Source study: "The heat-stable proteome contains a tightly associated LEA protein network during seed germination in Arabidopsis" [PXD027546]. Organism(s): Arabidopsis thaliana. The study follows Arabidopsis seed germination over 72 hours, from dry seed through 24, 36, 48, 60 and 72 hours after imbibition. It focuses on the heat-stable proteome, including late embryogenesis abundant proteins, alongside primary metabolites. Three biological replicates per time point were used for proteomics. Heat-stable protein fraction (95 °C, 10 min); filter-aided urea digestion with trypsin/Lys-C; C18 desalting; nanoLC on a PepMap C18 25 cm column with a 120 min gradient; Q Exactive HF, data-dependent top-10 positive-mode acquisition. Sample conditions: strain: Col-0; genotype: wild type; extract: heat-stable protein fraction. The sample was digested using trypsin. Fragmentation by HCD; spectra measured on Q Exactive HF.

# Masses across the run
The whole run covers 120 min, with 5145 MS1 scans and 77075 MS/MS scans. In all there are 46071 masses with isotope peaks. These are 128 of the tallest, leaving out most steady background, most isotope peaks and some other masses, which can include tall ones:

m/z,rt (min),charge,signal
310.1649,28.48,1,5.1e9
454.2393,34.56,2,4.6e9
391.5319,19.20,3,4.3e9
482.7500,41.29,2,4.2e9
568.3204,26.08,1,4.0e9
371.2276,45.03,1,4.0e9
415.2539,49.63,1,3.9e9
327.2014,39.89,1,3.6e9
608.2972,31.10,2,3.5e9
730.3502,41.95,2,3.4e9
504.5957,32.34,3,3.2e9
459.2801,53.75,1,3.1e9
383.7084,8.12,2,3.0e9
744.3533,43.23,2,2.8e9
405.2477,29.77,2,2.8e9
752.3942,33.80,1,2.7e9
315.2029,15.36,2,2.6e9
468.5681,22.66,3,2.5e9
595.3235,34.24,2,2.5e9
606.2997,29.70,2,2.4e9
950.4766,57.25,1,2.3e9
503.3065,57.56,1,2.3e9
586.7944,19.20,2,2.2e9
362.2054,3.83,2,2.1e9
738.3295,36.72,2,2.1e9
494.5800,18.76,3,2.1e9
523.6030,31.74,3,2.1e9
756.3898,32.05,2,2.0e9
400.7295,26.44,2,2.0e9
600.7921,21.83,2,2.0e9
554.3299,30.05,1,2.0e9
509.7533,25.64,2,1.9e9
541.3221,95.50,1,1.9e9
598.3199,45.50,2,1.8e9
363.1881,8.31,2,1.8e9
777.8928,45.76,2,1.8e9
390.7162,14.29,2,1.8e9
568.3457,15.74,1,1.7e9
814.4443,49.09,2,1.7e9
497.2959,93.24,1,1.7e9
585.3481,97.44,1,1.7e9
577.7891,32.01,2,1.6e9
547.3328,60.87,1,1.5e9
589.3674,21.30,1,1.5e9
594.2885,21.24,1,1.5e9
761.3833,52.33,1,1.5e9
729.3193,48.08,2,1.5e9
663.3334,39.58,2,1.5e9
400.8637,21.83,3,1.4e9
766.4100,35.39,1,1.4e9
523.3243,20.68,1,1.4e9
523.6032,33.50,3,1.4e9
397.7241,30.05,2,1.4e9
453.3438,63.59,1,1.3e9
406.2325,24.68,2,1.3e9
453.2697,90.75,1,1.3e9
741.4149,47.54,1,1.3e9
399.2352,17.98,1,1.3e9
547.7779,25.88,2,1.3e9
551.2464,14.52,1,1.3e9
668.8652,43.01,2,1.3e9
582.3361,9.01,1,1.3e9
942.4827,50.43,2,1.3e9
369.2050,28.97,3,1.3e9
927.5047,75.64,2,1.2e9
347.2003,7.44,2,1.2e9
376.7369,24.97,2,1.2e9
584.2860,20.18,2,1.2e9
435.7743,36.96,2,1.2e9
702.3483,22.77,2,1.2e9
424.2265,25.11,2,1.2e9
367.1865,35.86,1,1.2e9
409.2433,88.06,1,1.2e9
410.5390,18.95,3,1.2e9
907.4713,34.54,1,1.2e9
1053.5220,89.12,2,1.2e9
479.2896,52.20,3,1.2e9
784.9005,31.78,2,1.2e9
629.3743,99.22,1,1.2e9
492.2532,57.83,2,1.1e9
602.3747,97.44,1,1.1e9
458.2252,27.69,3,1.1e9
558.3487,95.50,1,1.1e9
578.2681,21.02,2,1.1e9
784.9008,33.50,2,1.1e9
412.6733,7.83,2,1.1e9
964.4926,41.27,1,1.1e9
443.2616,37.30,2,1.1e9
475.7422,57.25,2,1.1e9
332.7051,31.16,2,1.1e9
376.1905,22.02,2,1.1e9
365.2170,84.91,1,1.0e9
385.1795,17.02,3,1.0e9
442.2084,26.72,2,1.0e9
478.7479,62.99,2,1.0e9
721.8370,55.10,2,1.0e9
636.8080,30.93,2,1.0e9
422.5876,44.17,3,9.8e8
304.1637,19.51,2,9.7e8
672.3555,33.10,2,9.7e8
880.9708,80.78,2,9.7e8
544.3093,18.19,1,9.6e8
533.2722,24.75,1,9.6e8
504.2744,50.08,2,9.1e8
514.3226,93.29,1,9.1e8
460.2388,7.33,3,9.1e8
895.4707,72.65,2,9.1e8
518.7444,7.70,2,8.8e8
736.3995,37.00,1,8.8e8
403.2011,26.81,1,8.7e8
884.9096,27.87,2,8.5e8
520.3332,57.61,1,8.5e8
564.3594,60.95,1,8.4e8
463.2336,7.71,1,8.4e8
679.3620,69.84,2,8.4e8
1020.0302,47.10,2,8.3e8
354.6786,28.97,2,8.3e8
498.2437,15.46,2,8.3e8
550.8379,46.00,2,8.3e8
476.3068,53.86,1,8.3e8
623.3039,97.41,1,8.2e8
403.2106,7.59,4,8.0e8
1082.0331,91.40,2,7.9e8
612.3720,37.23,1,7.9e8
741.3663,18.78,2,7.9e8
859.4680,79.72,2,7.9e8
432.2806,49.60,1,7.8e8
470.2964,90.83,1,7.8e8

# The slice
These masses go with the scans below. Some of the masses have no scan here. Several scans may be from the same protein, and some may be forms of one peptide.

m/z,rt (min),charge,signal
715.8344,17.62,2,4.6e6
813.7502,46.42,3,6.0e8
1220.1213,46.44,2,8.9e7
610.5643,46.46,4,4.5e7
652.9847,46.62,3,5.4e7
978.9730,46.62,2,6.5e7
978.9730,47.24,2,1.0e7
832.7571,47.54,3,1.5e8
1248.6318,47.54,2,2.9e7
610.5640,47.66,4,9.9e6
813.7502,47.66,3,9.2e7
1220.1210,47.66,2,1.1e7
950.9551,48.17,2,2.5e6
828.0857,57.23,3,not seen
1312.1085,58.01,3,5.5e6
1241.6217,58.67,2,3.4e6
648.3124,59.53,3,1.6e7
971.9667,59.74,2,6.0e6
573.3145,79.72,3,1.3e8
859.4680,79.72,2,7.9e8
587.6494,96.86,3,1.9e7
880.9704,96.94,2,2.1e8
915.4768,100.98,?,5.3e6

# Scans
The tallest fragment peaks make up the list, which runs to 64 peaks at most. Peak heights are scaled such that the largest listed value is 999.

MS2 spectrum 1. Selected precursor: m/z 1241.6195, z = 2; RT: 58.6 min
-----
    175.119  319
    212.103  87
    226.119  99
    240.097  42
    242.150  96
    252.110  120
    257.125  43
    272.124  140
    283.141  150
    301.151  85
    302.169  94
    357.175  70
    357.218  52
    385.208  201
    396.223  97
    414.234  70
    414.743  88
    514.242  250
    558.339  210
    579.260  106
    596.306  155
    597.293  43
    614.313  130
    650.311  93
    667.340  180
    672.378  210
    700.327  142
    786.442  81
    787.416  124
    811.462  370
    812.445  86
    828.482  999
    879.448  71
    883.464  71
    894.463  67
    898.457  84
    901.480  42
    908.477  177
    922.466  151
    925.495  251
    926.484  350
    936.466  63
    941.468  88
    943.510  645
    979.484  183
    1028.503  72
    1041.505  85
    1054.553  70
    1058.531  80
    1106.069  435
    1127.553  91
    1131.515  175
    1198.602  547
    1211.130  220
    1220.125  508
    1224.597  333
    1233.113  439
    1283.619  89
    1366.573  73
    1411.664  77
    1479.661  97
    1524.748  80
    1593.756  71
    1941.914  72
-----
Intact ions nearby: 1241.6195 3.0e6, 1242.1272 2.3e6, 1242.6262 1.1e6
Ions assigned:
| m/z | ion |
|---|---|
| 175.119 | y1 +R |
| 558.339 | y5 |
| 828.482 | y7 +NR |
| 943.510 | y8 +D |
| 1058.531 | y9 +D |
| 1106.069 | y19(2+) |
| 272.124 | b2 +[Carbamyl]-ID |
| 385.208 | b3 +L |
| 614.313 | b5 +QT |
| 941.468 | b8 +AQQ |
| 1054.553 | b9 +L |
| 811.462 | y7-NH3 |
| 925.495 | y8-H2O |
| 926.484 | y8-NH3 |
| 1041.505 | y9-NH3 |
| 1283.619 | y11-NH3 |
| 1411.664 | y12-NH3 |
| 1524.748 | y13-NH3 |
| 596.306 | b5-H2O |
| 597.293 | b5-NH3 |
| 667.340 | b6-H2O |
| 357.218 | a3 |
| 1233.113 | p-NH3(2+) |
| 242.150 | int. LQ |
| 257.125 | int. QQ |
| 283.141 | int. QTA-H2O |
| 301.151 | int. QTA |
| 357.175 | int. DLQ |
| 414.234 | int. LQTA |
Top candidate: [Carbamyl]-IDLQTAQQLQNQDDNRGNIVR - 0.80

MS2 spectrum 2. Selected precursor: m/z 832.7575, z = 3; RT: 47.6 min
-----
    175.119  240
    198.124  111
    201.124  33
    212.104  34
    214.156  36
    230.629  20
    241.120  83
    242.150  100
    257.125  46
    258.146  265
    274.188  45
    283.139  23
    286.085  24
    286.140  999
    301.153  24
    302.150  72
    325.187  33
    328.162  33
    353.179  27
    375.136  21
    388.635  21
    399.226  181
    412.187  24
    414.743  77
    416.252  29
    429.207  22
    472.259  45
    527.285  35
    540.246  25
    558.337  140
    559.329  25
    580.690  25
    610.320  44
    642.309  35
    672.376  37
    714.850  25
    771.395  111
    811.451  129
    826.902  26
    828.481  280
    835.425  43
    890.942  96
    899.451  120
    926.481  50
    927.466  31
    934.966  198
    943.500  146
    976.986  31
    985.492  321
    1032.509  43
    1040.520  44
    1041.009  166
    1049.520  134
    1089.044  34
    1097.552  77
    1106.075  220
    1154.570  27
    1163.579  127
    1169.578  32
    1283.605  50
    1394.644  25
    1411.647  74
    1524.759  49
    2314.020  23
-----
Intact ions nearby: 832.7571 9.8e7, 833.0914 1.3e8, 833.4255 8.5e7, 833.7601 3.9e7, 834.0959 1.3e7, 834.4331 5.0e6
Ions assigned:
| m/z | ion |
|---|---|
| 175.119 | y1 +R |
| 274.188 | y2 +V |
| 558.337 | y5 +GNI |
| 828.481 | y7 +NR |
| 414.743 | y7(2+) |
| 943.500 | y8 +D |
| 472.259 | y8(2+) |
| 714.850 | y12(2+) |
| 771.395 | y13(2+) +L |
| 835.425 | y14(2+) +Q |
| 899.451 | y15(2+) +Q |
| 934.966 | y16(2+) +A |
| 985.492 | y17(2+) +T |
| 1049.520 | y18(2+) +Q |
| 1106.075 | y19(2+) +L |
| 1163.579 | y20(2+) +D |
| 286.140 | b2 +[Carbamidomethyl]-ID |
| 399.226 | b3 +L |
| 527.285 | b4 +Q |
| 811.451 | y7-NH3 |
| 926.481 | y8-NH3 |
| 1040.520 | y9-H2O |
| 1169.578 | y10-NH3 |
| 1283.605 | y11-NH3 |
| 642.309 | y11-NH3(2+) |
| 1524.759 | y13-NH3 |
| 826.902 | y14-NH3(2+) |
| 890.942 | y15-NH3(2+) |
| 976.986 | y17-NH3(2+) |
| 1041.009 | y18-NH3(2+) |
| 1097.552 | y19-NH3(2+) |
| 1154.570 | y20-H2O(2+) |
| 610.320 | b5-H2O |
| 258.146 | a2 |
| 214.156 | int. LQ-CO |
| 242.150 | int. LQ |
| 257.125 | int. QQ |
| 283.139 | int. QTA-H2O |
| 301.153 | int. QTA |
| 328.162 | int. AQQ |
| 429.207 | int. QTAQ |
Top candidate: [Carbamidomethyl]-IDLQTAQQLQNQDDNRGNIVR - 0.85

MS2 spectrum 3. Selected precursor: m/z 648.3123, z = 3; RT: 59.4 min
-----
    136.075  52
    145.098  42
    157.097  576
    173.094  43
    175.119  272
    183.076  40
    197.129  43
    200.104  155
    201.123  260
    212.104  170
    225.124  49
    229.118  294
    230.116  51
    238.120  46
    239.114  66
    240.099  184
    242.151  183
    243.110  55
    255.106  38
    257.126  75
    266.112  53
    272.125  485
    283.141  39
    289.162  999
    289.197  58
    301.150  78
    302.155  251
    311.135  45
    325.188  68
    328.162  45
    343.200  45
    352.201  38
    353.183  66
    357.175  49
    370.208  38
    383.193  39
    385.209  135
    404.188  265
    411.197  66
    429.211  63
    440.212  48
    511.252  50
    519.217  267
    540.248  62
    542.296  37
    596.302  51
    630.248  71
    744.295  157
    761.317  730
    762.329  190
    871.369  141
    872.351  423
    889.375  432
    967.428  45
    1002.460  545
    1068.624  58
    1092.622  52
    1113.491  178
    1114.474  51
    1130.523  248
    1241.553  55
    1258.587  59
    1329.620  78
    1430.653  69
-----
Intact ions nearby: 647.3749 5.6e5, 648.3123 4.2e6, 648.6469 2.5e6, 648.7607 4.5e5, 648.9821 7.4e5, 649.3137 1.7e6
Ions assigned:
| m/z | ion |
|---|---|
| 175.119 | y1 +R |
| 289.162 | y2 +N |
| 404.188 | y3 +D |
| 519.217 | y4 +D |
| 761.317 | y6 +NQ |
| 889.375 | y7 +Q |
| 1002.460 | y8 +L |
| 1130.523 | y9 +Q |
| 1258.587 | y10 +Q |
| 1329.620 | y11 +A |
| 1430.653 | y12 +T |
| 157.097 | b1 +[Carbamyl]-I |
| 272.125 | b2 +D |
| 385.209 | b3 +L |
| 630.248 | y5-NH3 |
| 744.295 | y6-NH3 |
| 871.369 | y7-H2O |
| 872.351 | y7-NH3 |
| 1113.491 | y9-NH3 |
| 1241.553 | y10-NH3 |
| 596.302 | b5-H2O |
| 145.098 | int. TA-CO |
| 173.094 | int. TA |
| 200.104 | int. AQ |
| 201.123 | int. DL-CO |
| 212.104 | int. QT-H2O |
| 229.118 | int. DL |
| 230.116 | int. QT |
| 242.151 | int. LQ |
| 243.110 | int. QN |
| 257.126 | int. QQ |
| 283.141 | int. QTA-H2O |
| 301.150 | int. QTA |
| 325.188 | int. LQT-H2O |
| 328.162 | int. AQQ |
| 343.200 | int. LQT |
| 357.175 | int. DLQ |
| 370.208 | int. QQL |
| 429.211 | int. QTAQ |
Top candidate: [Carbamyl]-IDLQTAQQLQNQDDNR - 0.85

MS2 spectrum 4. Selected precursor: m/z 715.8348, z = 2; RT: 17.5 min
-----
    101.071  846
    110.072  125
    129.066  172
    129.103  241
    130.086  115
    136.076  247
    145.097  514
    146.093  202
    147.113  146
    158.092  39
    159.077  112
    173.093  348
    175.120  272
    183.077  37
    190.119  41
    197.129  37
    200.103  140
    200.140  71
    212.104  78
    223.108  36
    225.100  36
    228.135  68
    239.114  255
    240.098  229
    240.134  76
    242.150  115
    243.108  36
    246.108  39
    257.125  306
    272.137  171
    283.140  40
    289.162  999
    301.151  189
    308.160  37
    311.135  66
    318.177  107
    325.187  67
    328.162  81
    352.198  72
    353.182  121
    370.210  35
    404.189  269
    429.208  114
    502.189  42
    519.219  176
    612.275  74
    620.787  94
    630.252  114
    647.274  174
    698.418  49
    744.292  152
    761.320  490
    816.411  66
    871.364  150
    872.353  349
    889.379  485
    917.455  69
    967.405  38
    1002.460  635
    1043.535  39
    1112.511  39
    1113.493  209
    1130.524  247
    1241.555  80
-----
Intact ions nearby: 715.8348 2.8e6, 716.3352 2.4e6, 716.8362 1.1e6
Against scan 3, the neutral mass is about 512.26 Da lighter. Shared peaks include scan 3's y1, y2, y3, y4, y6, y7, y8 and y9.
Ions assigned:
| m/z | ion |
|---|---|
| 175.120 | y1 +R |
| 289.162 | y2 +N |
| 404.189 | y3 +D |
| 519.219 | y4 +D |
| 647.274 | y5 +Q |
| 761.320 | y6 +N |
| 889.379 | y7 +Q |
| 1002.460 | y8 +L |
| 1130.524 | y9 +Q |
| 173.093 | b2 +TA |
| 301.151 | b3 +Q |
| 429.208 | b4 +Q |
| 158.092 | y1-NH3 |
| 272.137 | y2-NH3 |
| 502.189 | y4-NH3 |
| 630.252 | y5-NH3 |
| 744.292 | y6-NH3 |
| 871.364 | y7-H2O |
| 872.353 | y7-NH3 |
| 1112.511 | y9-H2O |
| 1113.493 | y9-NH3 |
| 1241.555 | y10-NH3 |
| 620.787 | y10-H2O(2+) |
| 283.140 | b3-H2O |
| 145.097 | a2 |
| 200.103 | int. AQ |
| 242.150 | int. QL |
| 243.108 | int. QN |
| 257.125 | int. QQ |
| 328.162 | int. AQQ |
| 370.210 | int. QQL |
| 101.071 | immonium Q |
Top candidate: TAQQLQNQDDNR - 0.99

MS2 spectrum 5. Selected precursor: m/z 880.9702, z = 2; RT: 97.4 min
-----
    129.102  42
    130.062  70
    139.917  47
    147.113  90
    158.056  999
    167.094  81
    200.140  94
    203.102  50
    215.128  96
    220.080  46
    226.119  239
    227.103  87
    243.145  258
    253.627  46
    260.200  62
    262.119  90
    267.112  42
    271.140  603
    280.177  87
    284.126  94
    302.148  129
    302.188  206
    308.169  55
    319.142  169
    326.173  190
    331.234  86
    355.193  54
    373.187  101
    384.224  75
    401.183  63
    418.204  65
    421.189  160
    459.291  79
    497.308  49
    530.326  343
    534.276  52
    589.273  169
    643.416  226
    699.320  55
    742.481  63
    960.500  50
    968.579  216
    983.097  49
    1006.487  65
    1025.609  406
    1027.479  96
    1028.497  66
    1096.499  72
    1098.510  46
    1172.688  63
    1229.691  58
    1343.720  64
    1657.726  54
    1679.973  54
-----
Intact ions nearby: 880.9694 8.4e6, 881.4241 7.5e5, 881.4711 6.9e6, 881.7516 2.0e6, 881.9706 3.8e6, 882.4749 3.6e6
Ions assigned:
| m/z | ion |
|---|---|
| 147.113 | y1 +K |
| 260.200 | y2 +L |
| 331.234 | y3 +A |
| 459.291 | y4 +Q |
| 530.326 | y5 +A |
| 643.416 | y6 +I |
| 742.481 | y7 +V |
| 968.579 | y9 +PE |
| 1025.609 | y10 +G |
| 1229.691 | y12 +GF |
| 1343.720 | y13 +N |
| 158.056 | b1 +[Carbamyl]-N |
| 271.140 | b2 +I |
| 418.204 | b3 +F |
| 589.273 | b5 +NG |
| 129.102 | y1-H2O |
| 401.183 | b3-NH3 |
| 130.062 | a1 |
| 243.145 | a2 |
| 227.103 | int. PE |
| 262.119 | int. FN |
| 284.126 | int. GPE |
| 302.148 | int. FGP |
| 319.142 | int. FNG |
| 326.173 | int. PEV |
| 384.224 | int. IAQA |
Top candidate: [Carbamyl]-NIFNGFGPEVIAQALK - 0.90

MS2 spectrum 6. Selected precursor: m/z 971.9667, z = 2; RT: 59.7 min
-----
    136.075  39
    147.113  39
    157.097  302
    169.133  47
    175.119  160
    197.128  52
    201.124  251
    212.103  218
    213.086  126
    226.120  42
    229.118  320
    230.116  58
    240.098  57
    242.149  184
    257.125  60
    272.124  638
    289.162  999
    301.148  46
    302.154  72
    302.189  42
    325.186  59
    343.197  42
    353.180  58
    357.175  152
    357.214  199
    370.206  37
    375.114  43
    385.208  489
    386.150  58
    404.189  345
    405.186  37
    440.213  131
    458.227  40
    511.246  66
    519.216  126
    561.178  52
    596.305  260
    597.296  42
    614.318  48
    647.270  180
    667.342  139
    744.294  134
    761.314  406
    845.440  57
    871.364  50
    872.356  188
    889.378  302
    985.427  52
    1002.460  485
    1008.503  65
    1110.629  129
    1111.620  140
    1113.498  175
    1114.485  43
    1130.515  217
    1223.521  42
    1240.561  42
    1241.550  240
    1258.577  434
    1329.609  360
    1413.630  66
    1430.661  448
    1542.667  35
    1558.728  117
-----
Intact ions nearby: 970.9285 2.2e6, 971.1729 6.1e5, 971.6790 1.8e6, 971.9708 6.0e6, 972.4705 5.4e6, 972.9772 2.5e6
The same neutral mass as scan 3, at another charge and at about the same time. Recurring here: that scan's y4, y6, y7, y8, y9, y10, y11 and y12.
Ions assigned:
| m/z | ion |
|---|---|
| 175.119 | y1 +R |
| 289.162 | y2 +N |
| 404.189 | y3 +D |
| 519.216 | y4 +D |
| 647.270 | y5 +Q |
| 761.314 | y6 +N |
| 889.378 | y7 +Q |
| 1002.460 | y8 +L |
| 1130.515 | y9 +Q |
| 1258.577 | y10 +Q |
| 1329.609 | y11 +A |
| 1430.661 | y12 +T |
| 1558.728 | y13 +Q |
| 157.097 | b1 +[Carbamyl]-I |
| 272.124 | b2 +D |
| 385.208 | b3 +L |
| 614.318 | b5 +QT |
| 744.294 | y6-NH3 |
| 871.364 | y7-H2O |
| 872.356 | y7-NH3 |
| 985.427 | y8-NH3 |
| 1113.498 | y9-NH3 |
| 1240.561 | y10-H2O |
| 1241.550 | y10-NH3 |
| 1413.630 | y12-NH3 |
| 596.305 | b5-H2O |
| 667.342 | b6-H2O |
| 357.214 | a3 |
| 201.124 | int. DL-CO |
| 212.103 | int. QT-H2O |
| 229.118 | int. DL |
| 230.116 | int. QT |
| 242.149 | int. LQ |
| 257.125 | int. QQ |
| 301.148 | int. QTA |
| 325.186 | int. LQT-H2O |
| 343.197 | int. LQT |
| 357.175 | int. DLQ |
| 370.206 | int. QQL |
| 458.227 | int. DLQT |
Top candidate: [Carbamyl]-IDLQTAQQLQNQDDNR - 0.85

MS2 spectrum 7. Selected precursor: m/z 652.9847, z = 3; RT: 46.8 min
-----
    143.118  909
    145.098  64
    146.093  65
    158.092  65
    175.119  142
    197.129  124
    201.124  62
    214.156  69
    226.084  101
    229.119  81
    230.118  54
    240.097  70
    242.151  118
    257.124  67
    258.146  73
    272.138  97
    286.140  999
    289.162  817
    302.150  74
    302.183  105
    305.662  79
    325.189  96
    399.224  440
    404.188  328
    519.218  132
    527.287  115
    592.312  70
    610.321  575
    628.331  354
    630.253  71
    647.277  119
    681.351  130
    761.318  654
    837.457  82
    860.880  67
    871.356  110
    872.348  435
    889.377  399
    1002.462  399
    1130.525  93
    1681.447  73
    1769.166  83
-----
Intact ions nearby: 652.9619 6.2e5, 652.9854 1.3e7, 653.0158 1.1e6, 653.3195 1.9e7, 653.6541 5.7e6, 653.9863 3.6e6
Compared with scan 2, the neutral mass is about 539.32 Da lighter. Recurring here: scan 2's b2, b3, b4 and y1. Moved by the same mass: that scan's y7 to 289.162 (y2 here), y8 to 404.188 (y3 here).
Ions assigned:
| m/z | ion |
|---|---|
| 175.119 | y1 +R |
| 289.162 | y2 +N |
| 404.188 | y3 +D |
| 519.218 | y4 +D |
| 647.277 | y5 +Q |
| 761.318 | y6 +N |
| 889.377 | y7 +Q |
| 1002.462 | y8 +L |
| 1130.525 | y9 +Q |
| 286.140 | b2 +[Carbamidomethyl]-ID |
| 399.224 | b3 +L |
| 527.287 | b4 +Q |
| 628.331 | b5 +T |
| 158.092 | y1-NH3 |
| 272.138 | y2-NH3 |
| 630.253 | y5-NH3 |
| 872.348 | y7-NH3 |
| 610.321 | b5-H2O |
| 143.118 | a1 |
| 258.146 | a2 |
| 201.124 | int. DL-CO |
| 214.156 | int. LQ-CO |
| 229.119 | int. DL |
| 242.151 | int. LQ |
| 257.124 | int. QQ |
Top candidate: [Carbamidomethyl]-IDLQTAQQLQNQDDNR - 0.70

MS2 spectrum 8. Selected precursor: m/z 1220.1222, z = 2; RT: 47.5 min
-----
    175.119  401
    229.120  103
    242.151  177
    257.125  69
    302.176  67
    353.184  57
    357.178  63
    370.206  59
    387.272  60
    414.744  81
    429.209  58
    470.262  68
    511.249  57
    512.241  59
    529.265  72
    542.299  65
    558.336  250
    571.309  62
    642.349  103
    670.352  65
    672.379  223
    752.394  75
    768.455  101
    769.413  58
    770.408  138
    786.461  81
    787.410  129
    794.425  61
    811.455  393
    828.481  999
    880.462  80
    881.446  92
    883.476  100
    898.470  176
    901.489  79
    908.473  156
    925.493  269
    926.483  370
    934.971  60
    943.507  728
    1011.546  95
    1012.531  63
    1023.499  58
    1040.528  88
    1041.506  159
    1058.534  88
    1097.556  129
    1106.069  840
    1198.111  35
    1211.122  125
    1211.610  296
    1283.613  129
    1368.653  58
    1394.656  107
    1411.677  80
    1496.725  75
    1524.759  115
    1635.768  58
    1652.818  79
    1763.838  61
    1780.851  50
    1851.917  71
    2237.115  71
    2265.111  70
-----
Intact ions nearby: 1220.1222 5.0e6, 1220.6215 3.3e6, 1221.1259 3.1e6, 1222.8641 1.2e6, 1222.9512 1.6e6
Compared with scan 2, the neutral mass is about 57.02 Da lighter. Recurring here: scan 2's y1, y5, y7, y8, y16(2+) and y19(2+). Moved by the same mass: that scan's b2 to 229.120, b4 to 470.262.
Ions assigned:
| m/z | ion |
|---|---|
| 175.119 | y1 +R |
| 387.272 | y3 +IV |
| 558.336 | y5 +GN |
| 828.481 | y7 +NR |
| 943.507 | y8 +D |
| 1058.534 | y9 +D |
| 934.971 | y16(2+) |
| 1106.069 | y19(2+) +LQT |
| 229.120 | b2 +ID |
| 470.262 | b4 +LQ |
| 571.309 | b5 +T |
| 642.349 | b6 +A |
| 770.408 | b7 +Q |
| 898.470 | b8 +Q |
| 1011.546 | b9 +L |
| 1496.725 | b13 |
| 2265.111 | b20 |
| 811.455 | y7-NH3 |
| 925.493 | y8-H2O |
| 926.483 | y8-NH3 |
| 1040.528 | y9-H2O |
| 1041.506 | y9-NH3 |
| 1283.613 | y11-NH3 |
| 1411.677 | y12-NH3 |
| 1524.759 | y13-NH3 |
| 1652.818 | y14-NH3 |
| 1851.917 | y16-NH3 |
| 1097.556 | y19-NH3(2+) |
| 752.394 | b7-H2O |
| 880.462 | b8-H2O |
| 881.446 | b8-NH3 |
| 1211.122 | p-H2O(2+) |
| 1211.610 | p-NH3(2+) |
| 242.151 | int. LQ |
| 257.125 | int. QQ |
| 357.178 | int. DLQ |
| 370.206 | int. QQL |
| 429.209 | int. QTAQ |
Top candidate: IDLQTAQQLQNQDDNRGNIVR - 0.98

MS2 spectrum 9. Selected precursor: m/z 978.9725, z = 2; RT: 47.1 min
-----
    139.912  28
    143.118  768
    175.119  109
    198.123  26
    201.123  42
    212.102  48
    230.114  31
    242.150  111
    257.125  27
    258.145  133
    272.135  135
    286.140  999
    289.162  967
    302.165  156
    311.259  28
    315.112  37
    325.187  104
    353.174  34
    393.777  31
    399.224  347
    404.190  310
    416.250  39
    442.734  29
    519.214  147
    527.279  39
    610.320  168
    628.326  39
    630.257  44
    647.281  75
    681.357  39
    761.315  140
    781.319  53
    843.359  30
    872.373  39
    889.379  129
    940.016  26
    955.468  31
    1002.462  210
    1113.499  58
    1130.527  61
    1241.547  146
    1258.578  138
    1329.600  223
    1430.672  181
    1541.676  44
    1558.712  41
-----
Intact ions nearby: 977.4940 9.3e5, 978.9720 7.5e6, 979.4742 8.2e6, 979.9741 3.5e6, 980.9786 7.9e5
Relative to scan 2, the neutral mass is about 539.32 Da lighter. Shared peaks include scan 2's b2, b3, b4 and y1. Shifted by that mass: that scan's y7 to 289.162 (y2 here), y8 to 404.190 (y3 here).
Ions assigned:
| m/z | ion |
|---|---|
| 175.119 | y1 +R |
| 289.162 | y2 +N |
| 404.190 | y3 +D |
| 519.214 | y4 +D |
| 647.281 | y5 +Q |
| 761.315 | y6 +N |
| 889.379 | y7 +Q |
| 1002.462 | y8 +L |
| 1130.527 | y9 +Q |
| 1258.578 | y10 +Q |
| 1329.600 | y11 +A |
| 1430.672 | y12 +T |
| 1558.712 | y13 +Q |
| 286.140 | b2 +[Carbamidomethyl]-ID |
| 399.224 | b3 +L |
| 527.279 | b4 +Q |
| 628.326 | b5 +T |
| 955.468 | b8 +AQQ |
| 272.135 | y2-NH3 |
| 630.257 | y5-NH3 |
| 1113.499 | y9-NH3 |
| 1241.547 | y10-NH3 |
| 1541.676 | y13-NH3 |
| 610.320 | b5-H2O |
| 681.357 | b6-H2O |
| 143.118 | a1 |
| 258.145 | a2 |
| 212.102 | int. QT-H2O |
| 230.114 | int. QT |
| 242.150 | int. LQ |
| 257.125 | int. QQ |
Top candidate: [Carbamidomethyl]-IDLQTAQQLQNQDDNR - 0.50; or ID[Carbamidomethyl]LQTAQQLQNQDDNR - 0.20
Positional isomers that this scan does not fully resolve.

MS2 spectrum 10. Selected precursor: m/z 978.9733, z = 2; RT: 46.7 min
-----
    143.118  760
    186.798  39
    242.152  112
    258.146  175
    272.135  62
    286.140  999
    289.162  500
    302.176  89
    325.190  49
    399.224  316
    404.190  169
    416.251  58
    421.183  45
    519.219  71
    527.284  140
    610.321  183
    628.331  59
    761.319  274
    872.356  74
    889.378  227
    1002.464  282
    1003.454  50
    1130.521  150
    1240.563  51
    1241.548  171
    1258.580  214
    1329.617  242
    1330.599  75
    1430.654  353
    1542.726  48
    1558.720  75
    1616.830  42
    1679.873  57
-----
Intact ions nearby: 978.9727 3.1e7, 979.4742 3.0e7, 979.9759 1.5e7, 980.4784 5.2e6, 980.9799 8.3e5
Relative to scan 2, the neutral mass is about 539.32 Da lighter. Shared peaks include that scan's b2, b3 and b4. Moved by the same mass: that scan's y7 to 289.162 (y2 here), y8 to 404.190 (y3 here).
Ions assigned:
| m/z | ion |
|---|---|
| 289.162 | y2 +NR |
| 404.190 | y3 +D |
| 519.219 | y4 +D |
| 761.319 | y6 +NQ |
| 889.378 | y7 +Q |
| 1002.464 | y8 +L |
| 1130.521 | y9 +Q |
| 1258.580 | y10 +Q |
| 1329.617 | y11 +A |
| 1430.654 | y12 +T |
| 1558.720 | y13 +Q |
| 286.140 | b2 +[Carbamidomethyl]-ID |
| 399.224 | b3 +L |
| 527.284 | b4 +Q |
| 628.331 | b5 +T |
| 272.135 | y2-NH3 |
| 872.356 | y7-NH3 |
| 1240.563 | y10-H2O |
| 1241.548 | y10-NH3 |
| 610.321 | b5-H2O |
| 143.118 | a1 |
| 258.146 | a2 |
| 242.152 | int. LQ |
Top candidate: [Carbamidomethyl]-IDLQTAQQLQNQDDNR - 0.65; or ID[Carbamidomethyl]LQTAQQLQNQDDNR - 0.10
Positional isomers that this scan does not fully resolve.

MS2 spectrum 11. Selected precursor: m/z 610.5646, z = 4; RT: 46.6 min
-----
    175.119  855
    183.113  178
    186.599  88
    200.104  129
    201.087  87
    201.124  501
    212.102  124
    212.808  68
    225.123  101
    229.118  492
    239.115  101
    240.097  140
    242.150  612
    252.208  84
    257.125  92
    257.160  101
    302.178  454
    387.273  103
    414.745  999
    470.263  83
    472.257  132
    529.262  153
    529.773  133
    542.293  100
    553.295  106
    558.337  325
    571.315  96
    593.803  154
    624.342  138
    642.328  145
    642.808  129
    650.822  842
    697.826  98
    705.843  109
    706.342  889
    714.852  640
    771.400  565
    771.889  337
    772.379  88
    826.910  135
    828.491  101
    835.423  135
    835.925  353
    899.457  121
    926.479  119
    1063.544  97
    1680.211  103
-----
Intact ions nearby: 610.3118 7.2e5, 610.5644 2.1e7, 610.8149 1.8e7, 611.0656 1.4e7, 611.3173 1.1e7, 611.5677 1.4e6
The same neutral mass as scan 8, in a different charge state. Shared peaks include that scan's b2, b4, b5, y1, y3, y5 and y7.
Ions assigned:
| m/z | ion |
|---|---|
| 175.119 | y1 +R |
| 387.273 | y3 +IV |
| 558.337 | y5 +GN |
| 828.491 | y7 +NR |
| 414.745 | y7(2+) |
| 472.257 | y8(2+) +D |
| 529.773 | y9(2+) +D |
| 593.803 | y10(2+) +Q |
| 650.822 | y11(2+) +N |
| 714.852 | y12(2+) +Q |
| 771.400 | y13(2+) +L |
| 835.423 | y14(2+) +Q |
| 899.457 | y15(2+) +Q |
| 229.118 | b2 +ID |
| 470.263 | b4 +LQ |
| 571.315 | b5 +T |
| 257.160 | y2-NH3 |
| 926.479 | y8-NH3 |
| 705.843 | y12-H2O(2+) |
| 706.342 | y12-NH3(2+) |
| 826.910 | y14-NH3(2+) |
| 553.295 | b5-H2O |
| 624.342 | b6-H2O |
| 201.124 | a2 |
| 200.104 | int. AQ |
| 242.150 | int. LQ |
| 257.125 | int. QQ |
Top candidate: IDLQTAQQLQNQDDNRGNIVR - 0.99

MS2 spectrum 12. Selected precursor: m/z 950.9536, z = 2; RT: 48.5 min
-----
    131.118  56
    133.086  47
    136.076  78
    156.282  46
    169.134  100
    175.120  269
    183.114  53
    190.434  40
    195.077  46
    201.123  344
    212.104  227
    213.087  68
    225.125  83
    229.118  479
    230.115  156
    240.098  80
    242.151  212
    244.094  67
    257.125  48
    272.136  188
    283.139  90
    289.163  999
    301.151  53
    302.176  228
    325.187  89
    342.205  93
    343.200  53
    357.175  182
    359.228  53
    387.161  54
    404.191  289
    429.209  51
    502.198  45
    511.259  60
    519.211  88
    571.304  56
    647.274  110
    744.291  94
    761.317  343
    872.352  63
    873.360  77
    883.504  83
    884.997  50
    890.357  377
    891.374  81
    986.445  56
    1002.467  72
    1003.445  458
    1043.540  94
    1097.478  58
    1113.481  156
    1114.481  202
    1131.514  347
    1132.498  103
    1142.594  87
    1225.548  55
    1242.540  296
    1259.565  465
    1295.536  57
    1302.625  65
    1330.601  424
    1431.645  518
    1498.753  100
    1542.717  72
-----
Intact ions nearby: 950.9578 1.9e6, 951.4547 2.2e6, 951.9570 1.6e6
Against scan 3, the neutral mass is about 42.02 Da lighter. The peaks in common include scan 3's y1, y2, y3, y4 and y6.
Ions assigned:
| m/z | ion |
|---|---|
| 175.120 | y1 +R |
| 289.163 | y2 +N |
| 404.191 | y3 +D |
| 519.211 | y4 +D |
| 647.274 | y5 +Q |
| 761.317 | y6 +N |
| 890.357 | y7 +Q[Deamidated] |
| 1003.445 | y8 +L |
| 1131.514 | y9 +Q |
| 1259.565 | y10 +Q |
| 1330.601 | y11 +A |
| 1431.645 | y12 +T |
| 229.118 | b2 +ID |
| 342.205 | b3 +L |
| 571.304 | b5 +QT |
| 272.136 | y2-NH3 |
| 387.161 | y3-NH3 |
| 744.291 | y6-NH3 |
| 872.352 | y7-H2O |
| 1113.481 | y9-H2O |
| 1114.481 | y9-NH3 |
| 1242.540 | y10-NH3 |
| 201.123 | a2 |
| 212.104 | int. QT-H2O |
| 230.115 | int. QT |
| 242.151 | int. LQ |
| 244.094 | int. Q[Deamidated]N |
| 257.125 | int. QQ |
| 283.139 | int. QTA-H2O |
| 301.151 | int. QTA |
| 325.187 | int. LQT-H2O |
| 343.200 | int. LQT |
| 357.175 | int. DLQ |
| 429.209 | int. QTAQ |
Top candidate: IDLQTAQQLQ[Deamidated]NQDDNR - 0.98

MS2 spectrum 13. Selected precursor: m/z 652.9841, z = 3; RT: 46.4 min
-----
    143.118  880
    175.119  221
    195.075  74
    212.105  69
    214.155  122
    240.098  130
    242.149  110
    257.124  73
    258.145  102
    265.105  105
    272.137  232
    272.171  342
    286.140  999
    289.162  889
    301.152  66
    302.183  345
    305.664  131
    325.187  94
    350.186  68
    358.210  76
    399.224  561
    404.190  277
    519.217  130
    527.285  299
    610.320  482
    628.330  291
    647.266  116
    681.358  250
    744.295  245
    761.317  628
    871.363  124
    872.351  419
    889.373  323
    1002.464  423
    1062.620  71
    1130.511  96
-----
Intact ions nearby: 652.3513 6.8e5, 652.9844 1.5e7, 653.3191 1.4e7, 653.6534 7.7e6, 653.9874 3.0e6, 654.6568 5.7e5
Relative to scan 2, the neutral mass is about 539.32 Da lighter. The peaks in common include that scan's b2, b3, b4 and y1. Moved by the same mass: that scan's y7 to 289.162 (y2 here), y8 to 404.190 (y3 here).
Ions assigned:
| m/z | ion |
|---|---|
| 175.119 | y1 +R |
| 289.162 | y2 +N |
| 404.190 | y3 +D |
| 519.217 | y4 +D |
| 761.317 | y6 +NQ |
| 889.373 | y7 +Q |
| 1002.464 | y8 +L |
| 1130.511 | y9 +Q |
| 286.140 | b2 +[Carbamidomethyl]-ID |
| 399.224 | b3 +L |
| 527.285 | b4 +Q |
| 628.330 | b5 +T |
| 272.137 | y2-NH3 |
| 744.295 | y6-NH3 |
| 871.363 | y7-H2O |
| 872.351 | y7-NH3 |
| 610.320 | b5-H2O |
| 681.358 | b6-H2O |
| 143.118 | a1 |
| 258.145 | a2 |
| 214.155 | int. LQ-CO |
| 242.149 | int. LQ |
| 257.124 | int. QQ |
| 301.152 | int. QTA |
Top candidate: [Carbamidomethyl]-IDLQTAQQLQNQDDNR - 0.70

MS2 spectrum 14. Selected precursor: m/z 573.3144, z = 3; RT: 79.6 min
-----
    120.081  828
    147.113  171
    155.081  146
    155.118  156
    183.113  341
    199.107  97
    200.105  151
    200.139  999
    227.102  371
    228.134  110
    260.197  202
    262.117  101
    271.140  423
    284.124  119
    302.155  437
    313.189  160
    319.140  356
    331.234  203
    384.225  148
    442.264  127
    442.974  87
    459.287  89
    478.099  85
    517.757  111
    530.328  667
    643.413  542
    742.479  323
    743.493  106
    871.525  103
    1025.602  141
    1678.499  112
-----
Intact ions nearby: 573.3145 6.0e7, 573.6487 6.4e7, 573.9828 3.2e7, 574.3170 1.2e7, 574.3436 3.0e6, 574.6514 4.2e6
Relative to scan 5, the neutral mass is about 43.00 Da lighter. The peaks in common include that scan's y1, y2, y3, y4, y5, y6, y7 and y10. Moved by the same mass: that scan's b2 to 228.134.
Ions assigned:
| m/z | ion |
|---|---|
| 147.113 | y1 +K |
| 260.197 | y2 +L |
| 331.234 | y3 +A |
| 459.287 | y4 +Q |
| 530.328 | y5 +A |
| 643.413 | y6 +I |
| 742.479 | y7 +V |
| 871.525 | y8 +E |
| 1025.602 | y10 +GP |
| 228.134 | b2 +NI |
| 442.264 | y4-NH3 |
| 200.139 | a2 |
| 155.081 | int. GP |
| 199.107 | int. PE-CO |
| 200.105 | int. AQ |
| 227.102 | int. PE |
| 262.117 | int. FN |
| 271.140 | int. AQA |
| 284.124 | int. GPE |
| 313.189 | int. IAQ |
| 319.140 | int. FNG |
| 384.225 | int. IAQA |
| 120.081 | immonium F |
Top candidate: NIFNGFGPEVIAQALK - 0.99

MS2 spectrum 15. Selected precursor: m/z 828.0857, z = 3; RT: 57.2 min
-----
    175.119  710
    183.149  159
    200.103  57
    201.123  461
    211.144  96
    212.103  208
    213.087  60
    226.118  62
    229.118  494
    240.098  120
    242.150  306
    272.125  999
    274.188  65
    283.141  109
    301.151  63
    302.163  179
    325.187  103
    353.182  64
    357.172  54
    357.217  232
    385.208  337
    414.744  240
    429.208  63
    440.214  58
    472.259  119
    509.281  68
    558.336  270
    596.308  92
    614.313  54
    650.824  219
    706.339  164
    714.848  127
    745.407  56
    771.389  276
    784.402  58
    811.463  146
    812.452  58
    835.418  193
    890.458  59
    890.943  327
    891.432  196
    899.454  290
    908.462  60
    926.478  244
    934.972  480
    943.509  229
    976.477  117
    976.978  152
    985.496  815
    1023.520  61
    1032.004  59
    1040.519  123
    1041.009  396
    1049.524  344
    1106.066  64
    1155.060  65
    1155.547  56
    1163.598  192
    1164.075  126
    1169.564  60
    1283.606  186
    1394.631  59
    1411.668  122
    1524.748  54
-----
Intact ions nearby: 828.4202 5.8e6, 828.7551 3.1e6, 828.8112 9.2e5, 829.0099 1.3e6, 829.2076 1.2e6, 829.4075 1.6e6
Compared with scan 8, the neutral mass is about 43.01 Da heavier. The peaks in common include that scan's y1, y5, y8, y16(2+) and y19(2+). Moved by the same mass: that scan's b2 to 272.125, b5 to 614.313.
Ions assigned:
| m/z | ion |
|---|---|
| 175.119 | y1 +R |
| 274.188 | y2 +V |
| 558.336 | y5 +GNI |
| 414.744 | y7(2+) +NR |
| 943.509 | y8 +D |
| 472.259 | y8(2+) |
| 650.824 | y11(2+) +NQD |
| 714.848 | y12(2+) +Q |
| 771.389 | y13(2+) +L |
| 835.418 | y14(2+) +Q |
| 899.454 | y15(2+) +Q |
| 934.972 | y16(2+) +A |
| 985.496 | y17(2+) +T |
| 1049.524 | y18(2+) +Q |
| 1106.066 | y19(2+) +L |
| 272.125 | b2 +[Carbamyl]-ID |
| 385.208 | b3 +L |
| 614.313 | b5 +QT |
| 926.478 | y8-NH3 |
| 1040.519 | y9-H2O |
| 1169.564 | y10-NH3 |
| 1283.606 | y11-NH3 |
| 1411.668 | y12-NH3 |
| 706.339 | y12-NH3(2+) |
| 1524.748 | y13-NH3 |
| 890.943 | y15-NH3(2+) |
| 976.978 | y17-NH3(2+) |
| 1041.009 | y18-NH3(2+) |
| 1155.060 | y20-NH3(2+) |
| 596.308 | b5-H2O |
| 357.217 | a3 |
| 200.103 | int. AQ |
| 201.123 | int. DL-CO |
| 229.118 | int. DL |
| 242.150 | int. LQ |
| 283.141 | int. QTA-H2O |
| 301.151 | int. QTA |
| 429.208 | int. QTAQ |
Top candidate: [Carbamyl]-IDLQTAQQLQNQDDNRGNIVR - 0.85

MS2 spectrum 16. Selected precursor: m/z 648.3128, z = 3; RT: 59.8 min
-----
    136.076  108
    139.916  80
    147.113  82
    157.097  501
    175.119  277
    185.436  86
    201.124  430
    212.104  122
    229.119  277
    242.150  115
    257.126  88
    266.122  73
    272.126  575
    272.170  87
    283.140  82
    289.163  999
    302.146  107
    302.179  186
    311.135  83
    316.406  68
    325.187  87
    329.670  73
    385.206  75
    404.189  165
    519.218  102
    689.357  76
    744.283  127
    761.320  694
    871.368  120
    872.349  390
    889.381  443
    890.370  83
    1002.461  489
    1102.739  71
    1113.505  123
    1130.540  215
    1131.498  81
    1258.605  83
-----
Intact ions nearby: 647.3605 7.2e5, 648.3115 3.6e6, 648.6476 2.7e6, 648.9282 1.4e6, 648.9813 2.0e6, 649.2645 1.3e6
Same precursor as scan 3 and at about the same time. The peaks in common include scan 3's y1, y2, y3, y4, y6, y7, y8 and y9.
Ions assigned:
| m/z | ion |
|---|---|
| 175.119 | y1 +R |
| 289.163 | y2 +N |
| 404.189 | y3 +D |
| 519.218 | y4 +D |
| 761.320 | y6 +NQ |
| 889.381 | y7 +Q |
| 1002.461 | y8 +L |
| 1130.540 | y9 +Q |
| 157.097 | b1 +[Carbamyl]-I |
| 272.126 | b2 +D |
| 385.206 | b3 +L |
| 744.283 | y6-NH3 |
| 871.368 | y7-H2O |
| 872.349 | y7-NH3 |
| 1113.505 | y9-NH3 |
| 201.124 | int. DL-CO |
| 229.119 | int. DL |
| 242.150 | int. LQ |
| 257.126 | int. QQ |
Top candidate: [Carbamyl]-IDLQTAQQLQNQDDNR - 0.85

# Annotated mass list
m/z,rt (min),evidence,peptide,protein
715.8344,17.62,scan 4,TAQQLQNQDDNR,CRA1
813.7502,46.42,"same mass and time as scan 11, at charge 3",IDLQTAQQLQNQDDNRGNIVR,CRA1
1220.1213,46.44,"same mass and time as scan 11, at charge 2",IDLQTAQQLQNQDDNRGNIVR,CRA1
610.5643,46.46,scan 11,IDLQTAQQLQNQDDNRGNIVR,CRA1
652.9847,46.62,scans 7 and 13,[Carbamidomethyl]-IDLQTAQQLQNQDDNR (uncertain),"CRA1, if the peptide is right"
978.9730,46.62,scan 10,[Carbamidomethyl]-IDLQTAQQLQNQDDNR (uncertain),"CRA1, if the peptide is right"
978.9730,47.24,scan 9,[Carbamidomethyl]-IDLQTAQQLQNQDDNR (uncertain),"CRA1, if the peptide is right"
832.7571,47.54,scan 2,[Carbamidomethyl]-IDLQTAQQLQNQDDNRGNIVR,CRA1
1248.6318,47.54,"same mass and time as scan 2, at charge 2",[Carbamidomethyl]-IDLQTAQQLQNQDDNRGNIVR,CRA1
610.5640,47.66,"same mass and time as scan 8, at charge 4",IDLQTAQQLQNQDDNRGNIVR,CRA1
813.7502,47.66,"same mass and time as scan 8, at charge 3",IDLQTAQQLQNQDDNRGNIVR,CRA1
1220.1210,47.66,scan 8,IDLQTAQQLQNQDDNRGNIVR,CRA1
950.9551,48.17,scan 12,IDLQTAQQLQ[Deamidated]NQDDNR,CRA1
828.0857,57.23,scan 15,[Carbamyl]-IDLQTAQQLQNQDDNRGNIVR,CRA1
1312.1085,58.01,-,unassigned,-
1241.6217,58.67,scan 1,[Carbamyl]-IDLQTAQQLQNQDDNRGNIVR (uncertain),"CRA1, if the peptide is right"
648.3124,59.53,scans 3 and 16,[Carbamyl]-IDLQTAQQLQNQDDNR,CRA1
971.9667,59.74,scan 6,[Carbamyl]-IDLQTAQQLQNQDDNR,CRA1
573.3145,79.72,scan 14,NIFNGFGPEVIAQALK,CRA1
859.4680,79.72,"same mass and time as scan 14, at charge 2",NIFNGFGPEVIAQALK,CRA1
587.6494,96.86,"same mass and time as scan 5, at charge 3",[Carbamyl]-NIFNGFGPEVIAQALK,CRA1
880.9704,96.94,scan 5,[Carbamyl]-NIFNGFGPEVIAQALK,CRA1
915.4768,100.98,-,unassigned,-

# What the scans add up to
- Scans 2, 3, 4, 5, 6, 8, 11, 12, 14, 15 and 16: 4 peptides of 12S seed storage protein CRA1 (CRA1, P15455). These scans cover residues 214-250 of its 472 residues. Scans 1, 7, 9, 10 and 13 may belong here too.